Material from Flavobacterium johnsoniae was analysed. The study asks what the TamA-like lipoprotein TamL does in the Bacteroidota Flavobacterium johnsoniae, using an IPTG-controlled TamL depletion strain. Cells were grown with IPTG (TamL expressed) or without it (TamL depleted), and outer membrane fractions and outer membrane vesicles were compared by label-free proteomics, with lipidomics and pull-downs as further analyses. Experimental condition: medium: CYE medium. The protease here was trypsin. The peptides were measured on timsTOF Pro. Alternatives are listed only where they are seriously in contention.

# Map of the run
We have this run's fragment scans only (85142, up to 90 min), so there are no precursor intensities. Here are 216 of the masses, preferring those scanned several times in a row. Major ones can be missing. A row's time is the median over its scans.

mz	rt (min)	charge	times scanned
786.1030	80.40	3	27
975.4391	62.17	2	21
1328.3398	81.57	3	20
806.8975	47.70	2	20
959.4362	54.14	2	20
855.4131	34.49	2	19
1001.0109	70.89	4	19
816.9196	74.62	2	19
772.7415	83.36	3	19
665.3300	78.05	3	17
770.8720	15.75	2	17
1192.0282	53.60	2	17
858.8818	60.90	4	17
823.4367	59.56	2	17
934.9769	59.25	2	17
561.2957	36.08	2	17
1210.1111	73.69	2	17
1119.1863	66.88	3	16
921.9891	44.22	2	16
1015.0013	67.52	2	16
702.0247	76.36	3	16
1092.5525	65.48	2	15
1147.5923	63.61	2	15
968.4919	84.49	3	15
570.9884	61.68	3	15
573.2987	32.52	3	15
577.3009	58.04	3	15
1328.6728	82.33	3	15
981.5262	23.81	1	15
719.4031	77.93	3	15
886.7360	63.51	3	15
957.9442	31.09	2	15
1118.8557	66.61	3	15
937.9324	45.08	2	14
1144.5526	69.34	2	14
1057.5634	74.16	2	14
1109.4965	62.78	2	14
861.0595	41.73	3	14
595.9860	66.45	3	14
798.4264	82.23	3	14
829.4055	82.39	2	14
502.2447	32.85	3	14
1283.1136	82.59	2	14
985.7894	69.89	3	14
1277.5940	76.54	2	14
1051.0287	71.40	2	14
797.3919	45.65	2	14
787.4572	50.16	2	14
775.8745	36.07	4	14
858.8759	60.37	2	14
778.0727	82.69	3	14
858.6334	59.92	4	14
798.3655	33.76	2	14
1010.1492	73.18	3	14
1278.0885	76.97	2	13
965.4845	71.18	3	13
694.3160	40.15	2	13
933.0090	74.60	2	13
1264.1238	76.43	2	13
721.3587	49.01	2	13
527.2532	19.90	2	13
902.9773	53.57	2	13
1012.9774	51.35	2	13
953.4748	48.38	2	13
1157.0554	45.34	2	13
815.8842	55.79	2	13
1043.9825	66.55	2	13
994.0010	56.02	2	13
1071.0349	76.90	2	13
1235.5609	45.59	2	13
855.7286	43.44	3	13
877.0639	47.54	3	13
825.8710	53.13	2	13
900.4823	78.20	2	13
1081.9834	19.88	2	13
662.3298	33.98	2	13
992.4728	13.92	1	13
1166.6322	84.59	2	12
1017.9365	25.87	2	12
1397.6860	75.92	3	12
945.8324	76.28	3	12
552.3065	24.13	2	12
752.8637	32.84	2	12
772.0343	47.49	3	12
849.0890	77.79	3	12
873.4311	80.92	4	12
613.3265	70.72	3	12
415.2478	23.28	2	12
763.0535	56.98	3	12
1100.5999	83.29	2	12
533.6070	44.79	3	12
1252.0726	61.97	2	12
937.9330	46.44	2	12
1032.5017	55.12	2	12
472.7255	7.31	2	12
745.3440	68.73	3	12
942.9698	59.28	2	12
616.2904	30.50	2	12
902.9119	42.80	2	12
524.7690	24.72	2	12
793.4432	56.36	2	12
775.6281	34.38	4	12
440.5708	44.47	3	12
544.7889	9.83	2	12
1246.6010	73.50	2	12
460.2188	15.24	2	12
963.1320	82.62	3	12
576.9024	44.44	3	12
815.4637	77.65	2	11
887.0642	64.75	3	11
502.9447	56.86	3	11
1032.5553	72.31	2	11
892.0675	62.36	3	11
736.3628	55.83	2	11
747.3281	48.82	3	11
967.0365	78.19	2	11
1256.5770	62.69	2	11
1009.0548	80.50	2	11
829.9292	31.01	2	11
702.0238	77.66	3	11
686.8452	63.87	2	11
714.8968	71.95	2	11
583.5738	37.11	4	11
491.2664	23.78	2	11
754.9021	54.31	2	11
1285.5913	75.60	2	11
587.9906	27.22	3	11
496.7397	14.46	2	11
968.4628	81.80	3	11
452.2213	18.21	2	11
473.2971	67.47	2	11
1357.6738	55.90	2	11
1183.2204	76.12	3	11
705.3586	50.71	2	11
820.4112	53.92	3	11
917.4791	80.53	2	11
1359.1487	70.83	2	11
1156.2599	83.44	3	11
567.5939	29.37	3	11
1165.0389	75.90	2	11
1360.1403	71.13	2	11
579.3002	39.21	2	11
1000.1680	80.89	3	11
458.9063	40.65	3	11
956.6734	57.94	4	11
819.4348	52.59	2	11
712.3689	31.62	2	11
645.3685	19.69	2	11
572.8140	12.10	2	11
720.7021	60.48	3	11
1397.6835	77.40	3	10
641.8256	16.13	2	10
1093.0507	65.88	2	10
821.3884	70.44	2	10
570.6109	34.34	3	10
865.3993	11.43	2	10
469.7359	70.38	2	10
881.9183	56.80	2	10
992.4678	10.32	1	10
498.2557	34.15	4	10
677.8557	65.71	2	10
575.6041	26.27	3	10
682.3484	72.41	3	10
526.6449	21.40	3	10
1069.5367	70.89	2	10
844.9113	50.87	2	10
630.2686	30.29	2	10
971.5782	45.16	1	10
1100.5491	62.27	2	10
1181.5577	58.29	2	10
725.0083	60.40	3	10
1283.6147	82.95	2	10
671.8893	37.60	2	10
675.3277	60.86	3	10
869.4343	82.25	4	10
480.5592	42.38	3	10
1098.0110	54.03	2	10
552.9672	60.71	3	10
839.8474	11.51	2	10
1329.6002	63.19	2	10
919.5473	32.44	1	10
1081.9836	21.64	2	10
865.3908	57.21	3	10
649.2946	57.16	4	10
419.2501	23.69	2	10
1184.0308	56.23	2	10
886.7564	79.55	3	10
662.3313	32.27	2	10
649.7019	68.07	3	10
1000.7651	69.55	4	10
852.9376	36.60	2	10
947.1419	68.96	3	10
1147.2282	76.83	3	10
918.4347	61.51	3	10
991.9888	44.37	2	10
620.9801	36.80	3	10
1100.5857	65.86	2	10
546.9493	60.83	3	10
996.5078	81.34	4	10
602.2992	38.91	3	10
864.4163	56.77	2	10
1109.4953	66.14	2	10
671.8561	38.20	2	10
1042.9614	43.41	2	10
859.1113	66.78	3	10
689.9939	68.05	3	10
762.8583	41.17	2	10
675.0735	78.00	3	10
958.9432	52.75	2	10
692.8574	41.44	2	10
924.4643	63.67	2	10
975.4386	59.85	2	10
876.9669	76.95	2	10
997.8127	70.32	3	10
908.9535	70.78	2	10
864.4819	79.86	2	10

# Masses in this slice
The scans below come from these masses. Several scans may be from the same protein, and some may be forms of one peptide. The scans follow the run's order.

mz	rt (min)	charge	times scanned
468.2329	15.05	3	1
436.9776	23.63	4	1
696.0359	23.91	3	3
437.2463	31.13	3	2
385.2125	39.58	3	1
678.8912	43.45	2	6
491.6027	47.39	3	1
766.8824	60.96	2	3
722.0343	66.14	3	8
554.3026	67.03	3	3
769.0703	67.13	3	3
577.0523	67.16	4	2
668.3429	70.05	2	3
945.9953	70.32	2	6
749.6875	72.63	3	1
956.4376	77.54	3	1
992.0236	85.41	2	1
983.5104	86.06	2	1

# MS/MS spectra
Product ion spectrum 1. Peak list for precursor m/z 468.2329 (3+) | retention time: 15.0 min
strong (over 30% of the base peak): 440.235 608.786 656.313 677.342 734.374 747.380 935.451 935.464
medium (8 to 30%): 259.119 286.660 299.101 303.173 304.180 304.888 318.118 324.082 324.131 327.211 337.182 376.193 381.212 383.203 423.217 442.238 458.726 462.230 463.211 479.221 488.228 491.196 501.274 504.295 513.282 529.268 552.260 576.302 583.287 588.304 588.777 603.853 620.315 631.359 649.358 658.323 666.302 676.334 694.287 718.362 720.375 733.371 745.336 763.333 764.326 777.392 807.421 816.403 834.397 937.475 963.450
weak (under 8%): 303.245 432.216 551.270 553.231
What it could be:
#1 GIRDSFASEHGAR (99%)
Source protein: ATP synthase gamma chain (atpG, A5FL19)
Fragment ions: [(303.173, "y(3)"), (440.235, "y(4)"), (656.313, "y(6)"), (327.211, "b(3)"), (442.238, "b(4)"), (529.268, "b(5)"), (676.334, "b(6)"), (747.380, "b(7)"), (834.397, "b(8)"), (963.450, "b(9)"), (423.217, "y(4)-NH3"), (551.270, "y(5)-H2O"), (552.260, "y(5)-NH3"), (658.323, "b(6)-H2O"), (816.403, "b(8)-H2O"), (501.274, "a(5)"), (935.451, "a(9)"), (462.230, "prec-H2O³⁺"), (324.131, "int EHG")]

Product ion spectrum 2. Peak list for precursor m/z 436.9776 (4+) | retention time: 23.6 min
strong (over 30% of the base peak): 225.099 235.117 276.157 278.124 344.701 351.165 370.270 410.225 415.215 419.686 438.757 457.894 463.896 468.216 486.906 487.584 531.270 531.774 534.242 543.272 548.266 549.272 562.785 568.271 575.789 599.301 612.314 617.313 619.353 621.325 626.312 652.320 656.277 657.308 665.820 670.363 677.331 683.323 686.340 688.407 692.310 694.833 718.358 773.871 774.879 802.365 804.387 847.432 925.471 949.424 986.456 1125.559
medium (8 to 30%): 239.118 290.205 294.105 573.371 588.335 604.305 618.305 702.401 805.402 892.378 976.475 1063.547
What it could be:
#1 VVASHTAIFREEEEK (99%)
Source protein: 30S ribosomal protein S1 (SAMN05444388_11595, A0A1M6TFV7)
Fragment ions: [(276.157, "y(2)"), (534.242, "y(4)"), (575.789, "y(9)²⁺"), (626.312, "y(10)²⁺"), (694.833, "y(11)²⁺"), (773.871, "y(13)²⁺"), (549.272, "y(14)³⁺"), (802.365, "y(6)-NH3"), (949.424, "y(7)-NH3"), (531.270, "y(8)-H2O²⁺"), (617.313, "y(10)-H2O²⁺"), (686.340, "y(11)-NH3²⁺"), (531.774, "y(8)-H2O²⁺ 13C")]

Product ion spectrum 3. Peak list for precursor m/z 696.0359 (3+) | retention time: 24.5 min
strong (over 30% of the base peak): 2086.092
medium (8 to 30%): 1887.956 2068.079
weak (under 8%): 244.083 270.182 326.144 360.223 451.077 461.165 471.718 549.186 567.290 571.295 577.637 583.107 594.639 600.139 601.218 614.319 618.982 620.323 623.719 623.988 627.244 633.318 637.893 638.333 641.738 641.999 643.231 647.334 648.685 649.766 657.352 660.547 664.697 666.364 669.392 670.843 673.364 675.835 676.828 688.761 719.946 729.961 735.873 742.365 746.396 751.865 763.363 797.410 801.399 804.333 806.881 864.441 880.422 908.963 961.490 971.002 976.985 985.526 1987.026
What it could be:
#1 VVASHTAIFREEEEKNVK (90%)
Source protein: 30S ribosomal protein S1 (SAMN05444388_11595, A0A1M6TFV7)
Fragment ions: [(360.223, "y(3)"), (746.396, "y(6)"), (908.963, "y(15)²⁺"), (1887.956, "y(16)"), (1987.026, "y(17)"), (270.182, "b(3)"), (666.364, "b(7)"), (670.843, "b(12)²⁺"), (961.490, "b(17)-H2O²⁺"), (2086.092, "prec")]

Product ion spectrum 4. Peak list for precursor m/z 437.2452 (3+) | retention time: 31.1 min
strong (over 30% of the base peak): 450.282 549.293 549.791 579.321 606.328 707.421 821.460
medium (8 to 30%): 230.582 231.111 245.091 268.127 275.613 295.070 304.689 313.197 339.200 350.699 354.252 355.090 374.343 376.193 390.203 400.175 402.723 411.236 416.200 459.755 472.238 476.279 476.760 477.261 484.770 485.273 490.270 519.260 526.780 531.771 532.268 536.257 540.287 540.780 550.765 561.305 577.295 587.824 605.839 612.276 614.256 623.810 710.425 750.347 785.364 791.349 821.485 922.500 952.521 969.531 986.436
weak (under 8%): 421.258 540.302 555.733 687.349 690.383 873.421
What it could be:
#1 VIEFNKEFKR (99%)
Source protein: 30S ribosomal protein S1 (SAMN05444388_11595, A0A1M6TFV7)
Fragment ions: [(450.282, "y(3)"), (579.321, "y(4)"), (707.421, "y(5)"), (821.460, "y(6)"), (411.236, "y(6)²⁺"), (484.770, "y(7)²⁺"), (549.293, "y(8)²⁺"), (605.839, "y(9)²⁺"), (402.723, "y(6)-NH3²⁺"), (540.287, "y(8)-H2O²⁺"), (540.780, "y(8)-NH3²⁺"), (390.203, "int IEF"), (519.260, "int EFNK")]

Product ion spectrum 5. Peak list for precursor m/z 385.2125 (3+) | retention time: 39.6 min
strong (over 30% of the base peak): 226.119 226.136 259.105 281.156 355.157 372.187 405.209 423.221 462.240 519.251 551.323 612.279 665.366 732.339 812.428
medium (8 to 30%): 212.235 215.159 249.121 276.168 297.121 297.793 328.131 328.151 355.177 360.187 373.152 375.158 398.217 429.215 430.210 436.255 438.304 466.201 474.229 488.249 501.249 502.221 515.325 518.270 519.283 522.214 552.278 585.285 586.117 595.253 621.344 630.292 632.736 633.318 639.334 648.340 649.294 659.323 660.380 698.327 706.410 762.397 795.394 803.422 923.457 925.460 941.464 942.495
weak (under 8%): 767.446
Relative to scan 4, the neutral mass is about 156.10 Da lighter. Moved by the same mass: scan 4's y(4) to 423.221 (y(3) here), y(5) to 551.323 (y(4) here), y(6) to 665.366 (y(5) here).
What it could be:
#1 VIEFNKEFK (99%)
Source protein: 30S ribosomal protein S1 (SAMN05444388_11595, A0A1M6TFV7)
Fragment ions: [(423.221, "y(3)"), (551.323, "y(4)"), (276.168, "y(4)²⁺"), (665.366, "y(5)"), (812.428, "y(6)"), (941.464, "y(7)"), (405.209, "y(3)-H2O"), (648.340, "y(5)-NH3"), (795.394, "y(6)-NH3"), (923.457, "y(7)-H2O"), (462.240, "y(7)-H2O²⁺"), (372.187, "int NKE")]

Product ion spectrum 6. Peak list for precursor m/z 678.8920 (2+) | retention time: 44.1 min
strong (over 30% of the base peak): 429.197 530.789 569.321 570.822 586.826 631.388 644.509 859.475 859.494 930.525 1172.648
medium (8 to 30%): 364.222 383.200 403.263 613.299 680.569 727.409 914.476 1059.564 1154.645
What it could be:
#1 ALIEADIEVQKK (99%)
Source protein: 30S ribosomal protein S1 (SAMN05444388_11595, A0A1M6TFV7)
Fragment ions: [(403.263, "y(3)"), (631.388, "y(5)"), (859.494, "y(7)"), (930.525, "y(8)"), (1059.564, "y(9)"), (1172.648, "y(10)"), (586.826, "y(10)²⁺"), (364.222, "y(6)-NH3²⁺"), (1154.645, "y(10)-H2O"), (429.197, "int IEAD")]

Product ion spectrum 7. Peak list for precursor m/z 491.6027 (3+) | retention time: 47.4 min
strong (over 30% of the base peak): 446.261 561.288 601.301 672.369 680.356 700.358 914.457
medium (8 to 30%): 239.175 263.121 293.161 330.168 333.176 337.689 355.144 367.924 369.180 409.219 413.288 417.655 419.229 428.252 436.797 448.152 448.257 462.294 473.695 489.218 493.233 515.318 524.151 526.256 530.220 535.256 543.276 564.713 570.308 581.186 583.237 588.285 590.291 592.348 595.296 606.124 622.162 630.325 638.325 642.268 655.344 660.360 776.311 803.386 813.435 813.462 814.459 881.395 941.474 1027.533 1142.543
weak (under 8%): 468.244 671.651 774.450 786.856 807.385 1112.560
What it could be:
#1 ITDRDVIVDIN(+0.98)AK (95%)
Source protein: 30S ribosomal protein S1 (SAMN05444388_11595, A0A1M6TFV7)
Fragment ions: [(333.176, "y(3)"), (446.261, "y(4)"), (561.288, "y(5)"), (660.360, "y(6)"), (680.356, "y(12)²⁺"), (330.168, "b(3)"), (601.301, "b(5)"), (700.358, "b(6)"), (813.435, "b(7)"), (1027.533, "b(9)"), (543.276, "y(5)-H2O"), (428.252, "y(8)-NH3²⁺"), (655.344, "b(12)-NH3²⁺"), (672.369, "a(6)")]

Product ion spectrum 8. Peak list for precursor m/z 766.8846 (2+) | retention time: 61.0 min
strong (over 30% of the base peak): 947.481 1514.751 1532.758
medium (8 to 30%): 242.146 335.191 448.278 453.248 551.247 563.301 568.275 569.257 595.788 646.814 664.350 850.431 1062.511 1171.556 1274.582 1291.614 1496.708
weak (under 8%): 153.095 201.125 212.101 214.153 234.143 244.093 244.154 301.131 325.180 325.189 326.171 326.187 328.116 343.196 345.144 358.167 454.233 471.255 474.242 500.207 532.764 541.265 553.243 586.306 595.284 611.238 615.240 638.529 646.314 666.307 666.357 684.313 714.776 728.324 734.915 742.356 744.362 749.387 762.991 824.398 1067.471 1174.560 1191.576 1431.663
What it could be:
#1 QLTQDPWTDITSK (99%)
Source protein: 30S ribosomal protein S1 (SAMN05444388_11595, A0A1M6TFV7)
Fragment ions: [(234.143, "y(2)"), (335.191, "y(3)"), (448.278, "y(4)"), (563.301, "y(5)"), (664.350, "y(6)"), (850.431, "y(7)"), (947.481, "y(8)"), (474.242, "y(8)²⁺"), (1062.511, "y(9)"), (595.788, "y(10)²⁺"), (1291.614, "y(11)"), (646.314, "y(11)²⁺"), (242.146, "b(2)"), (343.196, "b(3)"), (471.255, "b(4)"), (1274.582, "y(11)-NH3"), (325.189, "b(3)-H2O"), (326.171, "b(3)-NH3"), (453.248, "b(4)-H2O"), (454.233, "b(4)-NH3"), (568.275, "b(5)-H2O"), (569.257, "b(5)-NH3"), (666.307, "b(6)-NH3"), (1067.471, "b(9)-H2O"), (214.153, "a(2)"), (1532.758, "prec"), (244.093, "int QD")]

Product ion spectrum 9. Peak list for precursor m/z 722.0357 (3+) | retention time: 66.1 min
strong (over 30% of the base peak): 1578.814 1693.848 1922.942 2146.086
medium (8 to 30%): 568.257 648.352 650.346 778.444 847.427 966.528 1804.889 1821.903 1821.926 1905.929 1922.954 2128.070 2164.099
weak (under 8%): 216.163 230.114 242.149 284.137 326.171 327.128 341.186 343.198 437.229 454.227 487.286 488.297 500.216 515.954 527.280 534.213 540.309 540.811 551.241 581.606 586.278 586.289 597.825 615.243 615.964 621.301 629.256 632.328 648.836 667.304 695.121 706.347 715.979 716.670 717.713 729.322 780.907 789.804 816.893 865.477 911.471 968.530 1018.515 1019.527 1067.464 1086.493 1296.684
Compared with scan 8, the neutral mass is about 631.33 Da heavier. Shared peaks include that scan's b(2) and b(3). Moved by the same mass: that scan's y(2) to 865.477 (y(8) here), y(3) to 966.528 (y(9) here), y(8) to 1578.814 (y(14) here), y(9) to 1693.848 (y(15) here), y(11) to 1922.954 (y(17) here).
What it could be:
#1 QLTQDPWTDITSKYPVGSK (99%)
Source protein: 30S ribosomal protein S1 (SAMN05444388_11595, A0A1M6TFV7)
Fragment ions: [(487.286, "y(5)"), (650.346, "y(6)"), (778.444, "y(7)"), (865.477, "y(8)"), (966.528, "y(9)"), (540.309, "y(10)²⁺"), (597.825, "y(11)²⁺"), (648.352, "y(12)²⁺"), (1578.814, "y(14)"), (1693.848, "y(15)"), (847.427, "y(15)²⁺"), (1821.903, "y(16)"), (1922.954, "y(17)"), (1018.515, "y(18)²⁺"), (242.149, "b(2)"), (343.198, "b(3)"), (586.278, "b(5)"), (780.907, "y(14)-H2O²⁺"), (1804.889, "y(16)-NH3"), (1905.929, "y(17)-NH3"), (326.171, "b(3)-NH3"), (454.227, "b(4)-NH3"), (1067.464, "b(9)-H2O"), (2164.099, "prec"), (230.114, "int TQ"), (284.137, "int PW"), (500.216, "int DPWT")]

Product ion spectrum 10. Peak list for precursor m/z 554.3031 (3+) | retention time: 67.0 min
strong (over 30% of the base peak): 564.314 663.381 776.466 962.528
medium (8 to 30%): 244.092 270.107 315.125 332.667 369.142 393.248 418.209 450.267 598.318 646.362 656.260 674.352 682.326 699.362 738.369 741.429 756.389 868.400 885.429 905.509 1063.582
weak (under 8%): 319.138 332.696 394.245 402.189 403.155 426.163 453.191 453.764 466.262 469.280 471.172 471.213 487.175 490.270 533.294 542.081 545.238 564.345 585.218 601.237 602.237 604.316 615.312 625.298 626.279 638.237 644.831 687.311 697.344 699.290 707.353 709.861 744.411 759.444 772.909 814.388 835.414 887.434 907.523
What it could be:
#1 VIAANETGEIVNGFVK (99%)
Source protein: 30S ribosomal protein S1 (SAMN05444388_11595, A0A1M6TFV7)
Fragment ions: [(393.248, "y(3)"), (450.267, "y(4)"), (564.314, "y(5)"), (663.381, "y(6)"), (776.466, "y(7)"), (905.509, "y(8)"), (962.528, "y(9)"), (1063.582, "y(10)"), (469.280, "b(5)"), (598.318, "b(6)"), (699.362, "b(7)"), (756.389, "b(8)"), (885.429, "b(9)"), (646.362, "y(6)-NH3"), (759.444, "y(7)-NH3"), (644.831, "y(12)-H2O²⁺"), (772.909, "y(15)-NH3²⁺"), (738.369, "b(8)-H2O"), (868.400, "b(9)-NH3"), (244.092, "int NE"), (319.138, "int NGF"), (418.209, "int VNGF")]

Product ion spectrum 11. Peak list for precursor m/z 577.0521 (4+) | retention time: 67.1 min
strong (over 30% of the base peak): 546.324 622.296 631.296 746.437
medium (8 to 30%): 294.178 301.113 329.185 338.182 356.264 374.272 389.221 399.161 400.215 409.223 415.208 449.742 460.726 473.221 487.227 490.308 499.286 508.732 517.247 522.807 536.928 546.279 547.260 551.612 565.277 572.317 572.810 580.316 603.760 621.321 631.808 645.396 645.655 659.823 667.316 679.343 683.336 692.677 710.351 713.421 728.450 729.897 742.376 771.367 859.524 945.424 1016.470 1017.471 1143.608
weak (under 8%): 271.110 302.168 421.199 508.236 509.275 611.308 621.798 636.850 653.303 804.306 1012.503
What it could be:
#1 QLNAHPWDALDANLTVGDKVK (90%)
Source protein: 30S ribosomal protein S1 (SAMN05444388_11595, A0A1M6TFV7)
Fragment ions: [(374.272, "y(3)"), (546.324, "y(5)"), (645.396, "y(6)"), (746.437, "y(7)"), (859.524, "y(8)"), (522.807, "y(10)²⁺"), (580.316, "y(11)²⁺"), (636.850, "y(12)²⁺"), (729.897, "y(14)²⁺"), (517.247, "b(9)²⁺"), (631.296, "b(11)²⁺"), (356.264, "y(3)-H2O"), (338.182, "b(3)-H2O"), (409.223, "b(4)-H2O"), (546.279, "b(5)-H2O"), (547.260, "b(5)-NH3"), (415.208, "b(7)-H2O²⁺"), (945.424, "b(8)-NH3"), (473.221, "b(8)-NH3²⁺"), (1016.470, "b(9)-NH3"), (508.236, "b(9)-H2O²⁺"), (508.732, "b(9)-NH3²⁺"), (565.277, "b(10)-NH3²⁺"), (622.296, "b(11)-H2O²⁺"), (771.367, "b(14)-H2O²⁺"), (301.113, "int DAN"), (421.199, "int HPW")]

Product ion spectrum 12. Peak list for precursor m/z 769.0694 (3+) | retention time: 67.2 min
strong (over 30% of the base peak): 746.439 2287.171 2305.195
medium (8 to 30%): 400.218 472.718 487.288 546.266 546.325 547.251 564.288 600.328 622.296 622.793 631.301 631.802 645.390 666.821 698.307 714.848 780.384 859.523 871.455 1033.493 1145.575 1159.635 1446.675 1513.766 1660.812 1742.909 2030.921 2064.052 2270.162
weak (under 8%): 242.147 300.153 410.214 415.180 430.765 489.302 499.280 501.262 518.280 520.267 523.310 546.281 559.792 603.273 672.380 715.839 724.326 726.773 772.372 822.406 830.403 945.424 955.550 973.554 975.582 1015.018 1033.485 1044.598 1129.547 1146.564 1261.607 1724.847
The same neutral mass as scan 11, at another charge and at about the same time. Recurring here: that scan's b(11)²⁺, y(5), y(6), y(7) and y(8).
What it could be:
#1 QLNAHPWDALDANLTVGDKVK (99%)
Source protein: 30S ribosomal protein S1 (SAMN05444388_11595, A0A1M6TFV7)
Fragment ions: [(489.302, "y(4)"), (546.325, "y(5)"), (645.390, "y(6)"), (746.439, "y(7)"), (859.523, "y(8)"), (487.288, "y(9)²⁺"), (1044.598, "y(10)"), (1159.635, "y(11)"), (672.380, "y(13)²⁺"), (871.455, "y(16)²⁺"), (2064.052, "y(19)"), (242.147, "b(2)"), (564.288, "b(5)"), (1033.485, "b(9)"), (1146.564, "b(10)"), (1261.607, "b(11)"), (631.301, "b(11)²⁺"), (666.821, "b(12)²⁺"), (1446.675, "b(13)"), (780.384, "b(14)²⁺"), (1660.812, "b(15)"), (955.550, "y(9)-H2O"), (546.281, "b(5)-H2O"), (945.424, "b(8)-NH3"), (472.718, "b(8)-H2O²⁺"), (1129.547, "b(10)-NH3"), (622.296, "b(11)-H2O²⁺"), (622.793, "b(11)-NH3²⁺"), (2305.195, "prec"), (300.153, "int DAL"), (400.218, "int ANLT"), (415.180, "int DALD"), (631.802, "b(11)²⁺ 13C")]

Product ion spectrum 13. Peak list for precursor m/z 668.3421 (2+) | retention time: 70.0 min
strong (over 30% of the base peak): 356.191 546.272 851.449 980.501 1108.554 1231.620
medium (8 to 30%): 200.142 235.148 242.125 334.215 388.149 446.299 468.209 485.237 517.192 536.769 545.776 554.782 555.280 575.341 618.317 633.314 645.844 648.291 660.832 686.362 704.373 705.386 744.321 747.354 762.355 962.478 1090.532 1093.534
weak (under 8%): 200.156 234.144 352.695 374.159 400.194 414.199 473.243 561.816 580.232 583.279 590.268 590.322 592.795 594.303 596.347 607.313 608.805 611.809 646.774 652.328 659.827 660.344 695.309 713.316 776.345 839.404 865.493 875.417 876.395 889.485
What it could be:
#1 NLQEFEELVSK (99%)
Source protein: 30S ribosomal protein S1 (SAMN05444388_11595, A0A1M6TFV7)
Fragment ions: [(234.144, "y(2)"), (446.299, "y(4)"), (575.341, "y(5)"), (352.695, "y(6)²⁺"), (851.449, "y(7)"), (980.501, "y(8)"), (1108.554, "y(9)"), (554.782, "y(9)²⁺"), (356.191, "b(3)"), (485.237, "b(4)"), (962.478, "y(8)-H2O"), (1090.532, "y(9)-H2O"), (545.776, "y(9)-H2O²⁺"), (546.272, "y(9)-NH3²⁺"), (468.209, "b(4)-NH3"), (744.321, "b(6)-NH3"), (200.142, "a(2)"), (659.827, "prec-NH3²⁺")]

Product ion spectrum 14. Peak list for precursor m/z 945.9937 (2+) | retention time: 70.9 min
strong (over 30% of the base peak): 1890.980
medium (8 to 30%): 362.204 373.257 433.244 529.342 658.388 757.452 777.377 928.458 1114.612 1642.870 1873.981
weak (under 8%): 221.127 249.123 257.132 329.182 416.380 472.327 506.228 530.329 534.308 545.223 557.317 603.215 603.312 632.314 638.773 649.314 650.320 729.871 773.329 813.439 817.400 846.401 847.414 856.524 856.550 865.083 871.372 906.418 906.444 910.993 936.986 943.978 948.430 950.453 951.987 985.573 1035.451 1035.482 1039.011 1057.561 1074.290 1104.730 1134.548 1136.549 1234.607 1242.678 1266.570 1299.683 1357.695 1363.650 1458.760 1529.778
What it could be:
#1 TFIATDQEEVVEGVVVR (99%)
Source protein: 30S ribosomal protein S1 (SAMN05444388_11595, A0A1M6TFV7)
Fragment ions: [(373.257, "y(3)"), (472.327, "y(4)"), (529.342, "y(5)"), (658.388, "y(6)"), (757.452, "y(7)"), (856.524, "y(8)"), (985.573, "y(9)"), (1114.612, "y(10)"), (1242.678, "y(11)"), (1357.695, "y(12)"), (1458.760, "y(13)"), (729.871, "y(13)²⁺"), (1529.778, "y(14)"), (1642.870, "y(15)"), (249.123, "b(2)"), (362.204, "b(3)"), (433.244, "b(4)"), (649.314, "b(6)"), (777.377, "b(7)"), (906.418, "b(8)"), (1035.451, "b(9)"), (1134.548, "b(10)"), (221.127, "a(2)"), (936.986, "prec-H2O²⁺"), (1890.980, "prec")]

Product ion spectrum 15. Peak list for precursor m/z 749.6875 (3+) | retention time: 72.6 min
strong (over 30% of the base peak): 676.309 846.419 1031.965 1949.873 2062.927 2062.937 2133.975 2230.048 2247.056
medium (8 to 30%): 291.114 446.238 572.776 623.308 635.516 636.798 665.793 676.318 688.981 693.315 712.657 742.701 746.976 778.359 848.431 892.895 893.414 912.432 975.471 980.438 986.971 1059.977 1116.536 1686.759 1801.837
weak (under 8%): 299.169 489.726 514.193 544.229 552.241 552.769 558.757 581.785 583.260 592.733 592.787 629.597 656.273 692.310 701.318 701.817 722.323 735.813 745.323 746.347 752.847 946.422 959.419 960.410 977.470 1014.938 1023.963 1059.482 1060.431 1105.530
What it could be:
#1 LANFNWHNFQEGIDAVDEK (99%)
Source protein: 30S ribosomal protein S1 (SAMN05444388_11595, A0A1M6TFV7)
Fragment ions: [(676.318, "y(6)"), (846.419, "y(8)"), (975.471, "y(9)"), (1801.837, "y(15)"), (2062.927, "y(17)"), (1031.965, "y(17)²⁺"), (2133.975, "y(18)"), (299.169, "b(3)"), (446.238, "b(4)"), (572.776, "b(9)²⁺"), (636.798, "b(10)²⁺"), (701.318, "b(11)²⁺"), (1686.759, "b(14)"), (892.895, "y(15)-NH3²⁺"), (980.438, "b(8)-NH3"), (692.310, "b(11)-H2O²⁺"), (2247.056, "prec"), (701.817, "b(11)²⁺ 13C")]

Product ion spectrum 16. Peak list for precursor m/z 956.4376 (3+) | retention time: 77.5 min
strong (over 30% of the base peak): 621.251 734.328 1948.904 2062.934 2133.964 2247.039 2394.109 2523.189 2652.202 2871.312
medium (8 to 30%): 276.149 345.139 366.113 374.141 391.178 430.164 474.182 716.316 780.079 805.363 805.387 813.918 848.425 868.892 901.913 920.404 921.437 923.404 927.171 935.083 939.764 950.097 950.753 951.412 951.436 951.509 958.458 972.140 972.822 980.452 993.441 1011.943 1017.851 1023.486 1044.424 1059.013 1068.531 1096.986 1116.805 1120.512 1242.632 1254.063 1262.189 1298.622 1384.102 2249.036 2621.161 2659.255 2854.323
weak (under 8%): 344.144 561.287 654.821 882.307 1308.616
What it could be:
#1 SQEEFLANFNWHNFQEGIDAVDEK (90%)
Source protein: 30S ribosomal protein S1 (SAMN05444388_11595, A0A1M6TFV7)
Fragment ions: [(391.178, "y(3)"), (561.287, "y(5)"), (1948.904, "y(16)"), (2062.934, "y(17)"), (2133.964, "y(18)"), (2247.039, "y(19)"), (2394.109, "y(20)"), (2523.189, "y(21)"), (2652.202, "y(22)"), (345.139, "b(3)"), (474.182, "b(4)"), (621.251, "b(5)"), (734.328, "b(6)"), (805.363, "b(7)"), (716.316, "b(6)-H2O"), (950.753, "prec-NH3³⁺"), (344.144, "int VDE")]

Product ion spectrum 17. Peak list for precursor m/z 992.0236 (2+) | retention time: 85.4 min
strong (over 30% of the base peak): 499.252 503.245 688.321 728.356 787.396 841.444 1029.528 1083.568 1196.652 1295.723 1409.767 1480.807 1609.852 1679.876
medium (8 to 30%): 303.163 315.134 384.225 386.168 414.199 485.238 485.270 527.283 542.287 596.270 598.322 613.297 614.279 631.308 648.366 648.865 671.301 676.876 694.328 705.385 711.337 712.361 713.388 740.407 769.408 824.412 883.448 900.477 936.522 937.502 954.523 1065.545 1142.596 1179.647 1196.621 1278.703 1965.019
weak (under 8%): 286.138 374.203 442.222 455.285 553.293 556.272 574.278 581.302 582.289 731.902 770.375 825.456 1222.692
What it could be:
#1 QAAITNEILEIVGGAEALNG (99%)
Source protein: ATP synthase gamma chain (atpG, A5FL19)
Fragment ions: [(303.163, "y(3)"), (374.203, "y(4)"), (503.245, "y(5)"), (574.278, "y(6)"), (631.308, "y(7)"), (688.321, "y(8)"), (787.396, "y(9)"), (900.477, "y(10)"), (1029.528, "y(11)"), (1142.596, "y(12)"), (384.225, "b(4)"), (485.270, "b(5)"), (728.356, "b(7)"), (841.444, "b(8)"), (954.523, "b(9)"), (1083.568, "b(10)"), (1196.652, "b(11)"), (1295.723, "b(12)"), (1409.767, "b(14)"), (1480.807, "b(15)"), (1609.852, "b(16)"), (286.138, "y(3)-NH3"), (485.238, "y(5)-H2O"), (556.272, "y(6)-H2O"), (613.297, "y(7)-H2O"), (614.279, "y(7)-NH3"), (671.301, "y(8)-NH3"), (770.375, "y(9)-NH3"), (883.448, "y(10)-NH3"), (581.302, "b(6)-H2O"), (582.289, "b(6)-NH3"), (711.337, "b(7)-NH3"), (824.412, "b(8)-NH3"), (936.522, "b(9)-H2O"), (937.502, "b(9)-NH3"), (1065.545, "b(10)-H2O"), (1278.703, "b(12)-NH3"), (455.285, "int LEIV")]

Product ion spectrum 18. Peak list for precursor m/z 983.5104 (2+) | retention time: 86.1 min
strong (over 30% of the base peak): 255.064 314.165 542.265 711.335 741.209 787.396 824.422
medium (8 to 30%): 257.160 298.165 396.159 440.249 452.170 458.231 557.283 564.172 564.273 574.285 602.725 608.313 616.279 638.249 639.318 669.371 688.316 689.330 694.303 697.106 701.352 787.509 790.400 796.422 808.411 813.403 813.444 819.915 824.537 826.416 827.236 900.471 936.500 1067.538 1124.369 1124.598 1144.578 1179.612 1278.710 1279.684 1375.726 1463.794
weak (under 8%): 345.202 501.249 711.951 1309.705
Compared with scan 17, this peptide measures about 17.03 Da lighter. Recurring here: that scan's y(6), y(8), y(9) and y(10). Moved by the same mass: scan 17's b(7) to 711.335, b(8) to 824.422, b(11) to 1179.612, b(12) to 1278.710, b(15) to 1463.794.
What it could be:
#1 (-17.03)-QAAITNEILEIVGGAEALNG (90%)
Source protein: ATP synthase gamma chain (atpG, A5FL19)
Fragment ions: [(574.285, "y(6)"), (688.316, "y(8)"), (787.396, "y(9)"), (900.471, "y(10)"), (711.335, "b(7)"), (824.422, "b(8)"), (1179.612, "b(11)"), (1278.710, "b(12)"), (1463.794, "b(15)"), (1124.598, "y(12)-H2O"), (564.273, "b(6)-H2O"), (694.303, "b(7)-NH3"), (1375.726, "b(14)-NH3"), (796.422, "a(8)")]

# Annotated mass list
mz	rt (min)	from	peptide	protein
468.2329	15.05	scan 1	GIRDSFASEHGAR	atpG
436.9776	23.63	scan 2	VVASHTAIFREEEEK	30S ribosomal protein S1 (A0A1M6TFV7)
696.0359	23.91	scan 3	VVASHTAIFREEEEKNVK	30S ribosomal protein S1 (A0A1M6TFV7)
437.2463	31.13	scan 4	VIEFNKEFKR	30S ribosomal protein S1 (A0A1M6TFV7)
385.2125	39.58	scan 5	VIEFNKEFK	30S ribosomal protein S1 (A0A1M6TFV7)
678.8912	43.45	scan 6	ALIEADIEVQKK	30S ribosomal protein S1 (A0A1M6TFV7)
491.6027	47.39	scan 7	ITDRDVIVDIN(+0.98)AK	30S ribosomal protein S1 (A0A1M6TFV7)
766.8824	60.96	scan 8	QLTQDPWTDITSK	30S ribosomal protein S1 (A0A1M6TFV7)
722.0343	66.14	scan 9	QLTQDPWTDITSKYPVGSK	30S ribosomal protein S1 (A0A1M6TFV7)
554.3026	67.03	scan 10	VIAANETGEIVNGFVK	30S ribosomal protein S1 (A0A1M6TFV7)
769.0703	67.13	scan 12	QLNAHPWDALDANLTVGDKVK	30S ribosomal protein S1 (A0A1M6TFV7)
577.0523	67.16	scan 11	QLNAHPWDALDANLTVGDKVK	30S ribosomal protein S1 (A0A1M6TFV7)
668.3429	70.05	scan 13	NLQEFEELVSK	30S ribosomal protein S1 (A0A1M6TFV7)
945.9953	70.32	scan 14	TFIATDQEEVVEGVVVR	30S ribosomal protein S1 (A0A1M6TFV7)
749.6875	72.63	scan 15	LANFNWHNFQEGIDAVDEK	30S ribosomal protein S1 (A0A1M6TFV7)
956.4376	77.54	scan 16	SQEEFLANFNWHNFQEGIDAVDEK	30S ribosomal protein S1 (A0A1M6TFV7)
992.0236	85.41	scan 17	QAAITNEILEIVGGAEALNG	atpG
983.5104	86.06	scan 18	(-17.03)-QAAITNEILEIVGGAEALNG	atpG

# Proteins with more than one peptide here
- Scans 1, 17 and 18: 2 peptides of ATP synthase gamma chain (atpG, A5FL19). These scans cover residues 228-240 and 267-286 of its 286 residues.
- Scans 2, 3, 4, 5, 6, 7, 8, 9, 10, 11, 12, 13, 14, 15 and 16: 14 peptides of 30S ribosomal protein S1 (SAMN05444388_11595, A0A1M6TFV7). These scans cover residues 7-71, 123-138, 197-208, 286-306, 373-391 and 526-553 of its 591 residues.